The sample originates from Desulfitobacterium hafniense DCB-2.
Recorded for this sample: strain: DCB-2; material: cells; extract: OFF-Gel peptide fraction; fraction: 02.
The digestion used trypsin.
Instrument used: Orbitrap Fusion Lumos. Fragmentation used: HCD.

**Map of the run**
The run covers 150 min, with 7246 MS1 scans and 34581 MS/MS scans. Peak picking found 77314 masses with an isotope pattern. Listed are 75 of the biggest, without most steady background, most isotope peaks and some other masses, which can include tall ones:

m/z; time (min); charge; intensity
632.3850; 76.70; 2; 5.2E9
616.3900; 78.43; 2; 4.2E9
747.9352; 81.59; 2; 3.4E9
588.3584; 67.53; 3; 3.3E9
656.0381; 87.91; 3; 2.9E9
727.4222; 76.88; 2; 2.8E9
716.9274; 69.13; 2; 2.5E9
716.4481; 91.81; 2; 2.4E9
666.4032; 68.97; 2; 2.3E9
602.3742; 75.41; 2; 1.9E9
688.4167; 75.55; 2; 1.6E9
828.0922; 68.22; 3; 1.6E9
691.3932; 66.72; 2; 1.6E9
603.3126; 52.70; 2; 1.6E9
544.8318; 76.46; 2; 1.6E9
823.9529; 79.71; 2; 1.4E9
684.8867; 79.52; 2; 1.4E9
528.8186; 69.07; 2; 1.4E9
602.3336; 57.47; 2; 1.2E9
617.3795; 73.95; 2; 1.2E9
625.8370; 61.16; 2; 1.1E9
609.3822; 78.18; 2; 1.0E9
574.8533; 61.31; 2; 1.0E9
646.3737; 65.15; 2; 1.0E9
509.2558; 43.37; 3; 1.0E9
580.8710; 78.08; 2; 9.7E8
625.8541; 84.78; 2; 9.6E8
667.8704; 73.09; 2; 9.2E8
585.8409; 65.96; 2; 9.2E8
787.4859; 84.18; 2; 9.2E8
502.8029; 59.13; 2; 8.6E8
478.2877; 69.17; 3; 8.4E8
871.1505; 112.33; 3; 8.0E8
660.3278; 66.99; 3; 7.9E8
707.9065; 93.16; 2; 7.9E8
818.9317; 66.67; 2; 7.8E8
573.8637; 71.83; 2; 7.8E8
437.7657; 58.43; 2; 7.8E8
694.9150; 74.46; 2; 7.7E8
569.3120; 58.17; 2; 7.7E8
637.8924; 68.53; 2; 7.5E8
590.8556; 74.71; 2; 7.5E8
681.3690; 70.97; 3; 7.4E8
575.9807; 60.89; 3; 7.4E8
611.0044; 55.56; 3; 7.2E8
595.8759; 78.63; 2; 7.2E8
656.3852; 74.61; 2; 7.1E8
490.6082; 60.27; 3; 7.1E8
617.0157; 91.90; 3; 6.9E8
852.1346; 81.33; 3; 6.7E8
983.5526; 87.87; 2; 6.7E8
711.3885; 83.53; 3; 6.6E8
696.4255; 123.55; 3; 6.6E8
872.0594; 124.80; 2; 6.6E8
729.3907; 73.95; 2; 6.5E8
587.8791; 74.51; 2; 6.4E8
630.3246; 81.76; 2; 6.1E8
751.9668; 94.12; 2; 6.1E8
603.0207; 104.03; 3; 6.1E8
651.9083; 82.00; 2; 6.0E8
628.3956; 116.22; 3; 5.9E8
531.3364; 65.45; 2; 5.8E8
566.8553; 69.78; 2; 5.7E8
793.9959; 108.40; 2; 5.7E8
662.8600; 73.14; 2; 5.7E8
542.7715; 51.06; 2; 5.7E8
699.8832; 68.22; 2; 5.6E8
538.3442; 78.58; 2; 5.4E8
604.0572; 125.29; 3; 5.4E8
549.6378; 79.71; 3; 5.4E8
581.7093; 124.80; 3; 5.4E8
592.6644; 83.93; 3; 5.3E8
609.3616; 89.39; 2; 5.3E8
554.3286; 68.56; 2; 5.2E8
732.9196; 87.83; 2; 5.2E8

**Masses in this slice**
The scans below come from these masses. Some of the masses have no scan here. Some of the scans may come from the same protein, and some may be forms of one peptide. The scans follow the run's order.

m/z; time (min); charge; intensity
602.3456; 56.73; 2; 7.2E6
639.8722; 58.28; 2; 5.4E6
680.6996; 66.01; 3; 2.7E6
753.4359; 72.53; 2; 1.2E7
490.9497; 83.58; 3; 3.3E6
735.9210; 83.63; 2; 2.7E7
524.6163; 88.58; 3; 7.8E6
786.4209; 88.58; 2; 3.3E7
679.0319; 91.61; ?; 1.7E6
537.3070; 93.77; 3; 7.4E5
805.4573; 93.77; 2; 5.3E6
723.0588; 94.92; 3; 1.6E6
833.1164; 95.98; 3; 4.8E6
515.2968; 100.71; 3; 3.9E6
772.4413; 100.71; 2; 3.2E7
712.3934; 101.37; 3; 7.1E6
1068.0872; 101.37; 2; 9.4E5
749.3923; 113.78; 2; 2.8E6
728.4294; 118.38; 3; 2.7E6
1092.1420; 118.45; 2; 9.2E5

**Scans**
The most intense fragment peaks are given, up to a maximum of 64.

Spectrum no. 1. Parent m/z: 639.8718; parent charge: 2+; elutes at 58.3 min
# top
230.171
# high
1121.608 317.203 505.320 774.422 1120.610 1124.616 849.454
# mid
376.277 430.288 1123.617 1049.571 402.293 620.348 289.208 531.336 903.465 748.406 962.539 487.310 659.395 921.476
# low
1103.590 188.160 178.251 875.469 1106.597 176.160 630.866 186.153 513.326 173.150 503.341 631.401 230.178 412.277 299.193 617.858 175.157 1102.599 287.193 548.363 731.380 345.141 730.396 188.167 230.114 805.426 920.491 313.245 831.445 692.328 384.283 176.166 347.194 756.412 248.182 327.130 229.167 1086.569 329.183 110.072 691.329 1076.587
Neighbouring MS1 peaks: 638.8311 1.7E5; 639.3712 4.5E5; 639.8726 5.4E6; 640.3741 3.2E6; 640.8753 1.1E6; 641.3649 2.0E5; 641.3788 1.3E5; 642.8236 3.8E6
Candidates:
* (tmt)-SITQDEK(tmt) (prob. 99%)
Peak identities:
230.171  tag ion
317.203  b1
505.320  y2
774.422  b5
849.454  y5
376.277  y1
430.288  b2
402.293  a2
620.348  y3
289.208  a1
531.336  b3
903.465  b6
748.406  y4
962.539  y6
487.310  y2-H2O
659.395  b4
875.469  a6
630.866  precursor-H2O^2
513.326  b3-H2O
503.341  a3
631.401  a4
412.277  b2-H2O
731.380  y4-NH3
345.141  int. TQD
730.396  y4-H2O
230.114  int. TQ
831.445  y5-H2O
756.412  b5-H2O
327.130  int. TQD-H2O

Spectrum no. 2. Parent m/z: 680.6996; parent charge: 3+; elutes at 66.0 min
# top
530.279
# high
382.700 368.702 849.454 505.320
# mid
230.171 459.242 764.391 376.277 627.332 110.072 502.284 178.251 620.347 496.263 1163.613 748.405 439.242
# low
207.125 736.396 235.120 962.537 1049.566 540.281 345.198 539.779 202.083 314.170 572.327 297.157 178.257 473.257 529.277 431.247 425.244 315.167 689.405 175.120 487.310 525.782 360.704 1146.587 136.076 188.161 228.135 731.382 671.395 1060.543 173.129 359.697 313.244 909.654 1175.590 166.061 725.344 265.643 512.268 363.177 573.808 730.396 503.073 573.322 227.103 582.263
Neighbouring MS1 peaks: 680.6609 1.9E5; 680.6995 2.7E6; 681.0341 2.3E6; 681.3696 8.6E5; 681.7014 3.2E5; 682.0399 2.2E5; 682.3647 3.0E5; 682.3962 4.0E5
Against scan 1, this peptide measures about 761.35 Da heavier. Recurring here: that scan's y1, y2, y3, y4, y5 and y6.
Candidates:
* (tmt)-DNAPHINSITQDEK(tmt) (prob. 99%)
Peak identities:
530.279  b3
382.700  b5^2
849.454  y5
505.320  y2
230.171  tag ion
459.242  b2
764.391  b5
376.277  y1
627.332  b4
110.072  H immonium
502.284  a3
620.347  y3
496.263  b7^2
1163.613  y8
748.405  y4
439.242  b6^2
207.125  int. PH-CO
736.396  a5
235.120  int. PH
962.537  y6
1049.566  y7
540.281  b8^2 iso1
345.198  b1
539.779  b8^2
202.083  int. NS
297.157  int. INS-H2O
473.257  y6-NH3^2
431.247  a2
315.167  int. INS
487.310  y2-H2O
1146.587  y8-NH3
228.135  int. IN
731.382  y4-NH3
1060.543  b8-H2O
512.268  b3-H2O
730.396  y4-H2O

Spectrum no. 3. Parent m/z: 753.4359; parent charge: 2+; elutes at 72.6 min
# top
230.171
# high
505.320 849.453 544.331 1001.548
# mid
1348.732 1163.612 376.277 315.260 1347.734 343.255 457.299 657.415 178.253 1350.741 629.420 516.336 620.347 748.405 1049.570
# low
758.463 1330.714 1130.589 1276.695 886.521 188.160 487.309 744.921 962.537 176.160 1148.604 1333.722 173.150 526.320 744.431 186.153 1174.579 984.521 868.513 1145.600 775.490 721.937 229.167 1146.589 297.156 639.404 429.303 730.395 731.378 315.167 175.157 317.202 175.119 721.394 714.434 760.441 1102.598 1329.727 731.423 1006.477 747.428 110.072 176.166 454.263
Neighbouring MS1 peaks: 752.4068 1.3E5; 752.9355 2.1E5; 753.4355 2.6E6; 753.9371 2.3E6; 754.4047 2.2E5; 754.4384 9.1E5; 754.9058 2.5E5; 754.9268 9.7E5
Relative to scan 1, the neutral mass is about 227.13 Da heavier. Shared peaks include scan 1's y1, y2, y3, y4, y5 and y6. Moved by the same mass: that scan's b1 to 544.331 (b3 here), b2 to 657.415 (b4 here), b3 to 758.463 (b5 here), b4 to 886.521 (b6 here), b5 to 1001.548 (b7 here).
Candidates:
* (tmt)-INSITQDEK(tmt) (prob. 99%)
Peak identities:
230.171  tag ion
505.320  y2
849.453  y5
544.331  b3
1001.548  b7
1163.612  y8
376.277  y1
315.260  a1
343.255  b1
457.299  b2
657.415  b4
629.420  a4
516.336  a3
620.347  y3
748.405  y4
1049.570  y7
758.463  b5
1130.589  b8
886.521  b6
487.309  y2-H2O
744.921  precursor-NH3^2
962.537  y6
526.320  b3-H2O
744.431  precursor-H2O^2
984.521  b7-NH3
868.513  b6-H2O
1145.600  y8-H2O
1146.589  y8-NH3
297.156  int. NSI-H2O
639.404  b4-H2O
429.303  a2
730.395  y4-H2O
731.378  y4-NH3
315.167  int. NSI
1102.598  a8

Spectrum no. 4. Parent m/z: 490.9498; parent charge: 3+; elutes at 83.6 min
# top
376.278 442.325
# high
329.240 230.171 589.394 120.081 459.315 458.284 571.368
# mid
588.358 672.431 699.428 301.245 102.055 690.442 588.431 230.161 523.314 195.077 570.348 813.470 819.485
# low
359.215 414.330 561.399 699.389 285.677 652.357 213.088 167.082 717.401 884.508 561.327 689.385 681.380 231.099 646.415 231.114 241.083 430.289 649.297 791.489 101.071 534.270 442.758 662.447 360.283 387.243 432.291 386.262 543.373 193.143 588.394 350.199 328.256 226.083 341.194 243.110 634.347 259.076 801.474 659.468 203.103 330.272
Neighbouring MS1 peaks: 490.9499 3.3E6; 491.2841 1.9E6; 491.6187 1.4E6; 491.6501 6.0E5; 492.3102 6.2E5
Candidates:
* (tmt)-VIFTEEM(ox)K(tmt) (prob. 99%)
Peak identities:
376.278  y1
442.325  b2
329.240  b1
230.171  tag ion
589.394  b3
120.081  F immonium
459.315  y2-CH4SO
588.358  y3-CH4SO
672.431  b4-H2O
301.245  a1
102.055  E immonium
690.442  b4
523.314  y2
819.485  b5
414.330  a2
561.399  a3
652.357  y3
213.088  int. TE-H2O
717.401  y4-CH4SO
231.099  int. TE
791.489  a5
662.447  a4
634.347  y3-H2O
801.474  b5-H2O
203.103  int. TE-CO

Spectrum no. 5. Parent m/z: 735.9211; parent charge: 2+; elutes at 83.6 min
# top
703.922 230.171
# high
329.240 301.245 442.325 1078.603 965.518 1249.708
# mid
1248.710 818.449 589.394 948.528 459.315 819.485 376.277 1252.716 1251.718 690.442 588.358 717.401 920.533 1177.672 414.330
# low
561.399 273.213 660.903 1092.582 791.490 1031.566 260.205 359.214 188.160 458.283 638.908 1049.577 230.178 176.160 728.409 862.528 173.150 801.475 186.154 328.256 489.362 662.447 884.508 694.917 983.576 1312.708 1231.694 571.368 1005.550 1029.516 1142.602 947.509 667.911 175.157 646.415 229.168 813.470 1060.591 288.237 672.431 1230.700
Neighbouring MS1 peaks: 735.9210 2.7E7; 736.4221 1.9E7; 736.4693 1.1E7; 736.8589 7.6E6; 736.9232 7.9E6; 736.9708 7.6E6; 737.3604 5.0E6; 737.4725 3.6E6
Same neutral mass as scan 4, at another charge and at about the same time. Shared peaks include that scan's b1, b2, b3, b4, b5 and y1.
Candidates:
* (tmt)-VIFTEEM(ox)K(tmt) (prob. 99%)
Peak identities:
703.922  precursor-CH4SO^2
230.171  tag ion
329.240  b1
301.245  a1
442.325  b2
1078.603  y7-CH4SO
965.518  y6-CH4SO
818.449  y5-CH4SO
589.394  b3
948.528  b6
459.315  y2-CH4SO
819.485  b5
376.277  y1
690.442  b4
588.358  y3-CH4SO
717.401  y4-CH4SO
920.533  a6
414.330  a2
561.399  a3
791.490  a5
1031.566  b7-CH4SO
801.475  b5-H2O
662.447  a4
1029.516  y6
1142.602  y7
672.431  b4-H2O

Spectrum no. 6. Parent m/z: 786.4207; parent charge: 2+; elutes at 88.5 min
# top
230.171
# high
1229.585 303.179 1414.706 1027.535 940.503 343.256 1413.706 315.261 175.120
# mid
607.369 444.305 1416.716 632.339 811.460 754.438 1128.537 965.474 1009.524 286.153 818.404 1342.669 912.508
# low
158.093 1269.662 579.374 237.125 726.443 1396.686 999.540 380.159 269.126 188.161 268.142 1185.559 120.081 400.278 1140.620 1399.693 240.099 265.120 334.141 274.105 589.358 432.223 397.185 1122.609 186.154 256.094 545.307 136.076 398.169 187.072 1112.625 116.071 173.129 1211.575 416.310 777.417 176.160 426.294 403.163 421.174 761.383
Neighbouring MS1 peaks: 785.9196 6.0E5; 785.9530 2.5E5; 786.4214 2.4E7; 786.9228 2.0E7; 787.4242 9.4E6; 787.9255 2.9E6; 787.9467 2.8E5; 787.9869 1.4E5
Candidates:
* (tmt)-ITYFGESIEQR (prob. 99%)
Peak identities:
230.171  tag ion
1229.585  y10
303.179  y2
1027.535  b7
940.503  b6
343.256  b1
315.261  a1
175.120  y1
607.369  b3
444.305  b2
632.339  y5
811.460  b5
754.438  b4
1128.537  y9
965.474  y8
1009.524  b7-H2O
286.153  y2-NH3
818.404  y7
912.508  a6
158.093  y1-NH3
1269.662  b9
579.374  a3
237.125  int. TY-CO
726.443  a4
999.540  a7
120.081  F immonium
1140.620  b8
265.120  int. TY
334.141  int. FGE
274.105  int. GES
589.358  b3-H2O
432.223  y3
1122.609  b8-H2O
256.094  int. GES-H2O
545.307  y4
136.076  Y immonium
187.072  int. GE
1112.625  a8
1211.575  y10-H2O
416.310  a2
777.417  precursor-H2O^2
426.294  b2-H2O
421.174  int. FGES
761.383  y6

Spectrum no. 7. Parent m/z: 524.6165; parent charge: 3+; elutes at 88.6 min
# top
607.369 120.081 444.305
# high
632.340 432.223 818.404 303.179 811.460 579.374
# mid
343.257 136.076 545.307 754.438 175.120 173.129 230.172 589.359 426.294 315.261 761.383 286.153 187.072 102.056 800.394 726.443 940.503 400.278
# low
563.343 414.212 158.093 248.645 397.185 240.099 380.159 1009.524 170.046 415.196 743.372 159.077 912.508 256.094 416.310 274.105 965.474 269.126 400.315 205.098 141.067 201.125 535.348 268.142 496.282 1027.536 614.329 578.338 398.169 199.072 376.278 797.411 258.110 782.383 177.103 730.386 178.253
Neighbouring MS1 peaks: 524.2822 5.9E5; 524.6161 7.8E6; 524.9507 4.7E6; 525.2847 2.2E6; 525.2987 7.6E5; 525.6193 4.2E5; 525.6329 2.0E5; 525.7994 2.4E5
Same neutral mass as scan 6, in a different charge state and at about the same time. The peaks in common include that scan's y1, y2, y3, y4, y5, y6, y7 and y8.
Candidates:
* (tmt)-ITYFGESIEQR (prob. 99%)
Peak identities:
607.369  b3
120.081  F immonium
444.305  b2
632.340  y5
432.223  y3
818.404  y7
303.179  y2
811.460  b5
579.374  a3
343.257  b1
136.076  Y immonium
545.307  y4
754.438  b4
175.120  y1
173.129  int. SI-CO
230.172  tag ion
589.359  b3-H2O
426.294  b2-H2O
315.261  a1
761.383  y6
286.153  y2-NH3
187.072  int. GE
102.056  E immonium
800.394  y7-H2O
726.443  a4
940.503  b6
414.212  y3-H2O
158.093  y1-NH3
240.099  int. EQ-H2O
1009.524  b7-H2O
415.196  y3-NH3
743.372  y6-H2O
159.077  int. GE-CO
912.508  a6
256.094  int. GES-H2O
416.310  a2
274.105  int. GES
965.474  y8
205.098  int. FG
201.125  int. SI
1027.536  b7
614.329  y5-H2O
258.110  int. EQ
177.103  int. FG-CO

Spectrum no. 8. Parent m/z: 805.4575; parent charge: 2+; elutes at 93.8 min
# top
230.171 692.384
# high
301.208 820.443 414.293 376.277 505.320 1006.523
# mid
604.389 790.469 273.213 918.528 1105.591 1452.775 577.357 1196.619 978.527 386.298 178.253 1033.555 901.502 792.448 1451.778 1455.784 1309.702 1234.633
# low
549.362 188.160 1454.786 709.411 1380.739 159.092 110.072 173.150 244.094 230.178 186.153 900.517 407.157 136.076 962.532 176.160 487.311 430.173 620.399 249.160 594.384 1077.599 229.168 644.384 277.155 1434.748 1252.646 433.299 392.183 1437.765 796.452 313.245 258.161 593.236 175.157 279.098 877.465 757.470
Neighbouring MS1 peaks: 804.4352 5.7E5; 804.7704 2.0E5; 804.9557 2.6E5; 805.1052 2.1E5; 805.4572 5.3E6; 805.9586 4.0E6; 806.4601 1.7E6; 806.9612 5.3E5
Candidates:
* (tmt)-ALYDQWVEK(tmt) (prob. 99%)
Peak identities:
230.171  tag ion
692.384  b4
301.208  b1
820.443  b5
414.293  b2
376.277  y1
505.320  y2
1006.523  b6
604.389  y3
790.469  y4
273.213  a1
918.528  y5
1105.591  b7
577.357  b3
1196.619  y7
978.527  a6
386.298  a2
1033.555  y6
901.502  y5-NH3
792.448  a5
1309.702  y8
1234.633  b8
549.362  a3
159.092  W immonium
244.094  int. DQ
900.517  y5-H2O
407.157  int. YDQ
136.076  Y immonium
487.311  y2-H2O
430.173  int. DQW
249.160  int. LY-CO
1077.599  a7
277.155  int. LY
392.183  int. LYD
796.452  precursor-H2O^2
593.236  int. YDQW
279.098  int. YD

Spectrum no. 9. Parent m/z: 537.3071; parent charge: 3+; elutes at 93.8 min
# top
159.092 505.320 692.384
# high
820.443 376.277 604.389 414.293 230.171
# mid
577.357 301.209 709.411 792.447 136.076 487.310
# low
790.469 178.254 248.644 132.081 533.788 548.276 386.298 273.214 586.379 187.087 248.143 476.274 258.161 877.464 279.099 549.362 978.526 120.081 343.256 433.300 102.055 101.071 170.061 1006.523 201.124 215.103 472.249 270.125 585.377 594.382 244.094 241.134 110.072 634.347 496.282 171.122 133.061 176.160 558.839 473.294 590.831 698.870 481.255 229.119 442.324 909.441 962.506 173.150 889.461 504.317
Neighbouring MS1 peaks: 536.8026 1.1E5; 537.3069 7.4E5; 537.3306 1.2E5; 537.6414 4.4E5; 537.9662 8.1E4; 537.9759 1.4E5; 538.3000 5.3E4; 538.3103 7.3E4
Same neutral mass as scan 8, in a different charge state and at about the same time. The peaks in common include scan 8's b3, b4, b5, b6, y1, y2, y3 and y4.
Candidates:
* (tmt)-ALYDQWVEK(tmt) (prob. 99%)
Peak identities:
159.092  W immonium
505.320  y2
692.384  b4
820.443  b5
376.277  y1
604.389  y3
414.293  b2
230.171  tag ion
577.357  b3
301.209  b1
792.447  a5
136.076  Y immonium
487.310  y2-H2O
790.469  y4
386.298  a2
273.214  a1
586.379  y3-H2O
279.099  int. YD
549.362  a3
978.526  a6
102.055  E immonium
101.071  Q immonium
1006.523  b6
201.124  int. VE-CO
244.094  int. DQ
229.119  int. VE

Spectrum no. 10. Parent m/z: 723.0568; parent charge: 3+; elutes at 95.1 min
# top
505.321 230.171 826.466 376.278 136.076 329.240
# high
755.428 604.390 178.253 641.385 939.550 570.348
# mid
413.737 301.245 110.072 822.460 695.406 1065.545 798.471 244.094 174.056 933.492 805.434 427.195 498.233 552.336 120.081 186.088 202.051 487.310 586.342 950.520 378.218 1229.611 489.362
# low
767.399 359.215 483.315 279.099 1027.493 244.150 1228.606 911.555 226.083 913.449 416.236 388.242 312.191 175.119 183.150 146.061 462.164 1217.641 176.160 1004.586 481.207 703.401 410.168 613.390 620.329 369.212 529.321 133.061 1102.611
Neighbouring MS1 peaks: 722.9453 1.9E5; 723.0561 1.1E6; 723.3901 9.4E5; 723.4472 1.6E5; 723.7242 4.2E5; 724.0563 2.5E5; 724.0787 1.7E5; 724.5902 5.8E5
Against scan 8, this peptide measures about 557.25 Da heavier. Recurring here: scan 8's y1, y2 and y3.
Candidates:
* (tmt)-VPGSANALYDQW(diox)VEK(tmt) (prob. 90%)
Peak identities:
505.321  y2
230.171  tag ion
826.466  b7
376.278  y1
136.076  Y immonium
329.240  b1
755.428  b6
604.390  y3
641.385  b5
939.550  b8
570.348  b4
301.245  a1
822.460  y4
1065.545  y6
798.471  a7
244.094  int. DQ
933.492  y5-NH3
805.434  y4-NH3
427.195  int. PGSAN
498.233  int. PGSANA
552.336  b4-H2O
186.088  int. AN
487.310  y2-H2O
950.520  y5
1229.611  y7 iso1
483.315  b3
279.099  int. YD
1228.606  y7
911.555  a8
462.164  int. DQW(diox)
1217.641  b10
613.390  a5
1102.611  b9

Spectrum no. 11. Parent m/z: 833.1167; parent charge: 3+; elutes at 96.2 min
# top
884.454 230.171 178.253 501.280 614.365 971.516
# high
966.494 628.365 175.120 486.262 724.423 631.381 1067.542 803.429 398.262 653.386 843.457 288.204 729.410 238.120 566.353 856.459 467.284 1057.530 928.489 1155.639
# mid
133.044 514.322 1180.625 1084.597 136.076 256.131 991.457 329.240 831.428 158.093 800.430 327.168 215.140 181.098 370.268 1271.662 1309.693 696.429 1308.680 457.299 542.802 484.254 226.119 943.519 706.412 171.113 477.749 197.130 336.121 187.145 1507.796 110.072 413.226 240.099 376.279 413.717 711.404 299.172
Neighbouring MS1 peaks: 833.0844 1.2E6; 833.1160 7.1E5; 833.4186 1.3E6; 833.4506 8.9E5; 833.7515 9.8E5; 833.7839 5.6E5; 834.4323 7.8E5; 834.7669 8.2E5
Candidates:
* (tmt)-VGAGNTNQIAATLEQADIPAGTR (prob. 99%)
Peak identities:
230.171  tag ion
501.280  y5
614.365  y6
971.516  b8
628.365  b5
175.120  y1
843.457  b7
729.410  b6
1057.530  y10
928.489  y9
1155.639  b10
514.322  b4
1084.597  b9
329.240  b1
158.093  y1-NH3
800.430  y8
327.168  int. PAGT
1271.662  y12
457.299  b3
484.254  y5-NH3
226.119  int. PAG
943.519  a8
711.404  b6-H2O
299.172  y6-NH3^2

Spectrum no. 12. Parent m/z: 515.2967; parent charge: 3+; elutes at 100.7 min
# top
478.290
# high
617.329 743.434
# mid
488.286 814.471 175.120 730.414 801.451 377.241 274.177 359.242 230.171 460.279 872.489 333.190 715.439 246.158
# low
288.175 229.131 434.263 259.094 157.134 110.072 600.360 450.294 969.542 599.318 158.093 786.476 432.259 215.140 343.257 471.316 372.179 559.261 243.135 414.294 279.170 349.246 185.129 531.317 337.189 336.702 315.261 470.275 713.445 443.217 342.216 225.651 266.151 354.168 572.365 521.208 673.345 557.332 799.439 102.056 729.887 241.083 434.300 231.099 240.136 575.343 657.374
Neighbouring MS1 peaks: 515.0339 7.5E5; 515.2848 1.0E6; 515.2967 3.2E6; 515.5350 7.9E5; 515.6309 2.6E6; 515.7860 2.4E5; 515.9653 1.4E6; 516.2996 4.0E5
Candidates:
* (tmt)-FTPPAAIEEIAR (prob. 99%)
Peak identities:
478.290  b2
617.329  y5
743.434  b5
488.286  y4
814.471  b6
175.120  y1
730.414  y6
801.451  y7
377.241  b1
359.242  y3
230.171  tag ion
460.279  b2-H2O
872.489  y8
715.439  a5
246.158  y2
229.131  y2-NH3
259.094  int. EE
157.134  int. AI-CO
450.294  a2
969.542  y9
599.318  y5-H2O
158.093  y1-NH3
786.476  a6
215.140  int. IE-CO
372.179  int. IEE
243.135  int. IE
349.246  a1
185.129  int. AI
337.189  int. PPAA
470.275  y4-H2O
443.217  int. AIEE
342.216  y3-NH3
266.151  int. PPA
354.168  int. IEE-H2O
557.332  b3-H2O
102.056  E immonium
241.083  int. EE-H2O
231.099  int. EE-CO
240.136  int. PAA
575.343  b3

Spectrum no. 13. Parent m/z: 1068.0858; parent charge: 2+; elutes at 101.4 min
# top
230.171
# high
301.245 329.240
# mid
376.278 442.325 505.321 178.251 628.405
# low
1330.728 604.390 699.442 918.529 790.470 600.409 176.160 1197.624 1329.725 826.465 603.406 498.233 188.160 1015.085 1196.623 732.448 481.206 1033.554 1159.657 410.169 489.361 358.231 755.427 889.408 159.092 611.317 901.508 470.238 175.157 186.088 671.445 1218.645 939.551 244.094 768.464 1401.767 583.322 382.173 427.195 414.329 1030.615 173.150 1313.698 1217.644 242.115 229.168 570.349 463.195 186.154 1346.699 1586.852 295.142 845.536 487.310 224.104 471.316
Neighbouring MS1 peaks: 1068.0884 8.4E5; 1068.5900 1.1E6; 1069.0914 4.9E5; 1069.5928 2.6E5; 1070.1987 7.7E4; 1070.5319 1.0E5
Relative to scan 10, this peptide measures about 31.99 Da lighter. Recurring here: that scan's b4, b6, b7, b8, b10, y1, y2 and y3. Shifted by that mass: scan 10's y4 to 790.470, y5 to 918.529, y6 to 1033.554, y7 to 1196.623.
Candidates:
* (tmt)-VPGSANALYDQWVEK(tmt) (prob. 99%)
Peak identities:
230.171  tag ion
301.245  a1
329.240  b1
376.278  y1
505.321  y2
604.390  y3
918.529  y5
790.470  y4
1197.624  y7 iso1
826.465  b7
498.233  int. PGSANA
1196.623  y7
1033.554  y6
755.427  b6
159.092  W immonium
901.508  y5-NH3
1218.645  b10 iso1
939.551  b8
427.195  int. PGSAN
1217.644  b10
242.115  int. PGS
570.349  b4
487.310  y2-H2O
224.104  int. PGS-H2O

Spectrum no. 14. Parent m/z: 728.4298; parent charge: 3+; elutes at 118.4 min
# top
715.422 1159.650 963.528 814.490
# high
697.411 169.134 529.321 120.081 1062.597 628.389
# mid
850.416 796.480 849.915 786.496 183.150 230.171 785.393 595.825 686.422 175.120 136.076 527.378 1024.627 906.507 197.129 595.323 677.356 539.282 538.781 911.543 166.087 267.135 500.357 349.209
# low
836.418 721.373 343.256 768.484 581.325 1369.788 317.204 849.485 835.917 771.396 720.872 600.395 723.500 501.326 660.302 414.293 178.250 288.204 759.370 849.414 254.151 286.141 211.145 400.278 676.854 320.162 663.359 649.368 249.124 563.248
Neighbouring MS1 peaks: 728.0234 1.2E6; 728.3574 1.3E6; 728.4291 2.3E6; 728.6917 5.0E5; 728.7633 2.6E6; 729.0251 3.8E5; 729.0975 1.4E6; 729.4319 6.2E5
Candidates:
* (tmt)-IGEVSVPIPVGGYGEVILR (prob. 99%)
Peak identities:
715.422  b5
1159.650  y11
963.528  y9
814.490  b6
697.411  b5-H2O
169.134  int. VP-CO
529.321  b3
1062.597  y10
628.389  b4
796.480  b6-H2O
786.496  a6
183.150  int. PI-CO
230.171  tag ion
686.422  y6
175.120  y1
136.076  Y immonium
1024.627  b8
906.507  y8
197.129  int. VP
911.543  b7
500.357  y4
343.256  b1
1369.788  y13
849.485  y7
600.395  a4
501.326  a3
288.204  y2
254.151  int. PVG
286.141  int. GEV
211.145  int. PI
400.278  b2

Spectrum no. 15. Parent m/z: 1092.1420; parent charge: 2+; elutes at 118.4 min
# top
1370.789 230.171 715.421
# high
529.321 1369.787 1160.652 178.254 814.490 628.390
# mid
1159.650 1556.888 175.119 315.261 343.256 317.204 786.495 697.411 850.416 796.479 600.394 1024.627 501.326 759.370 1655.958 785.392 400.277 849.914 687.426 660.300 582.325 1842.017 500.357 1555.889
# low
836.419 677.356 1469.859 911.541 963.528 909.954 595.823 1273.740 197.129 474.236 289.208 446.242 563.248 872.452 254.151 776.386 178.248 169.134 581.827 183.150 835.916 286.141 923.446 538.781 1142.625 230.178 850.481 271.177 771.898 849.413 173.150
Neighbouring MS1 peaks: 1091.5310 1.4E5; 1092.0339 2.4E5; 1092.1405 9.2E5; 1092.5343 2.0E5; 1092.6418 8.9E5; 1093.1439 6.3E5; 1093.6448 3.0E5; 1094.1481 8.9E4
Same neutral mass as scan 14, at another charge and at about the same time. Recurring here: scan 14's b6, b7, b8, y1, y4, y9, y11 and y13.
Candidates:
* (tmt)-IGEVSVPIPVGGYGEVILR (prob. 99%)
Peak identities:
1370.789  y13 iso1
230.171  tag ion
715.421  b5
529.321  b3
1369.787  y13
814.490  b6
628.390  b4
1159.650  y11
175.119  y1
315.261  a1
343.256  b1
786.495  a6
697.411  b5-H2O
796.479  b6-H2O
600.394  a4
1024.627  b8
501.326  a3
400.277  b2
687.426  a5
500.357  y4
1555.889  y15
911.541  b7
963.528  y9
197.129  int. VP
474.236  int. PVGGY
254.151  int. PVG
169.134  int. VP-CO
286.141  int. GEV
1142.625  y11-NH3
271.177  y2-NH3

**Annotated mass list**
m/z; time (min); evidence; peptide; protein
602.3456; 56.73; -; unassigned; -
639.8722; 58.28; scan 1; (tmt)-SITQDEK(tmt); CoA-substrate-specific enzyme activase (B8FYN3)
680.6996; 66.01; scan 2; (tmt)-DNAPHINSITQDEK(tmt); CoA-substrate-specific enzyme activase (B8FYN3)
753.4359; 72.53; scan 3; (tmt)-INSITQDEK(tmt); CoA-substrate-specific enzyme activase (B8FYN3)
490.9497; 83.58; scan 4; (tmt)-VIFTEEM(ox)K(tmt); CoA-substrate-specific enzyme activase (B8FYN3)
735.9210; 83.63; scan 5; (tmt)-VIFTEEM(ox)K(tmt); CoA-substrate-specific enzyme activase (B8FYN3)
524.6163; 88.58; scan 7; (tmt)-ITYFGESIEQR; CoA-substrate-specific enzyme activase (B8FYN3)
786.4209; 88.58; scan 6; (tmt)-ITYFGESIEQR; CoA-substrate-specific enzyme activase (B8FYN3)
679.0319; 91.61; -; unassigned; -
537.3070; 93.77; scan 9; (tmt)-ALYDQWVEK(tmt); CoA-substrate-specific enzyme activase (B8FYN3)
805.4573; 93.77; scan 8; (tmt)-ALYDQWVEK(tmt); CoA-substrate-specific enzyme activase (B8FYN3)
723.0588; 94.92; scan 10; (tmt)-VPGSANALYDQW(diox)VEK(tmt); CoA-substrate-specific enzyme activase (B8FYN3)
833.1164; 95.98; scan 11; (tmt)-VGAGNTNQIAATLEQADIPAGTR; Membrane protein NfeD2 N-terminal transmembrane domain-containing protein (B8G2I4)
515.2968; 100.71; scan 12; (tmt)-FTPPAAIEEIAR; CoA-substrate-specific enzyme activase (B8FYN3)
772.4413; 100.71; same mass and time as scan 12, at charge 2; (tmt)-FTPPAAIEEIAR; CoA-substrate-specific enzyme activase (B8FYN3)
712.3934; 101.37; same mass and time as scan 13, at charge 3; (tmt)-VPGSANALYDQWVEK(tmt); CoA-substrate-specific enzyme activase (B8FYN3)
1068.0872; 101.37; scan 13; (tmt)-VPGSANALYDQWVEK(tmt); CoA-substrate-specific enzyme activase (B8FYN3)
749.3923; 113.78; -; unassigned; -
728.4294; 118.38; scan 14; (tmt)-IGEVSVPIPVGGYGEVILR; Membrane protein NfeD2 N-terminal transmembrane domain-containing protein (B8G2I4)
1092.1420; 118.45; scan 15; (tmt)-IGEVSVPIPVGGYGEVILR; Membrane protein NfeD2 N-terminal transmembrane domain-containing protein (B8G2I4)

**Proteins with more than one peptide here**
- Scans 1, 2, 3, 4, 5, 6, 7, 8, 9, 10, 12 and 13: 8 peptides of CoA-substrate-specific enzyme activase (Dhaf_2933, B8FYN3). These scans cover residues 110-120, 270-283, 1002-1009, 1166-1180 and 1304-1315 of its 1415 residues.
- Scans 11, 14 and 15: 2 peptides of Membrane protein NfeD2 N-terminal transmembrane domain-containing protein (Dhaf_3316, B8G2I4). These scans cover residues 116-157 of its 177 residues.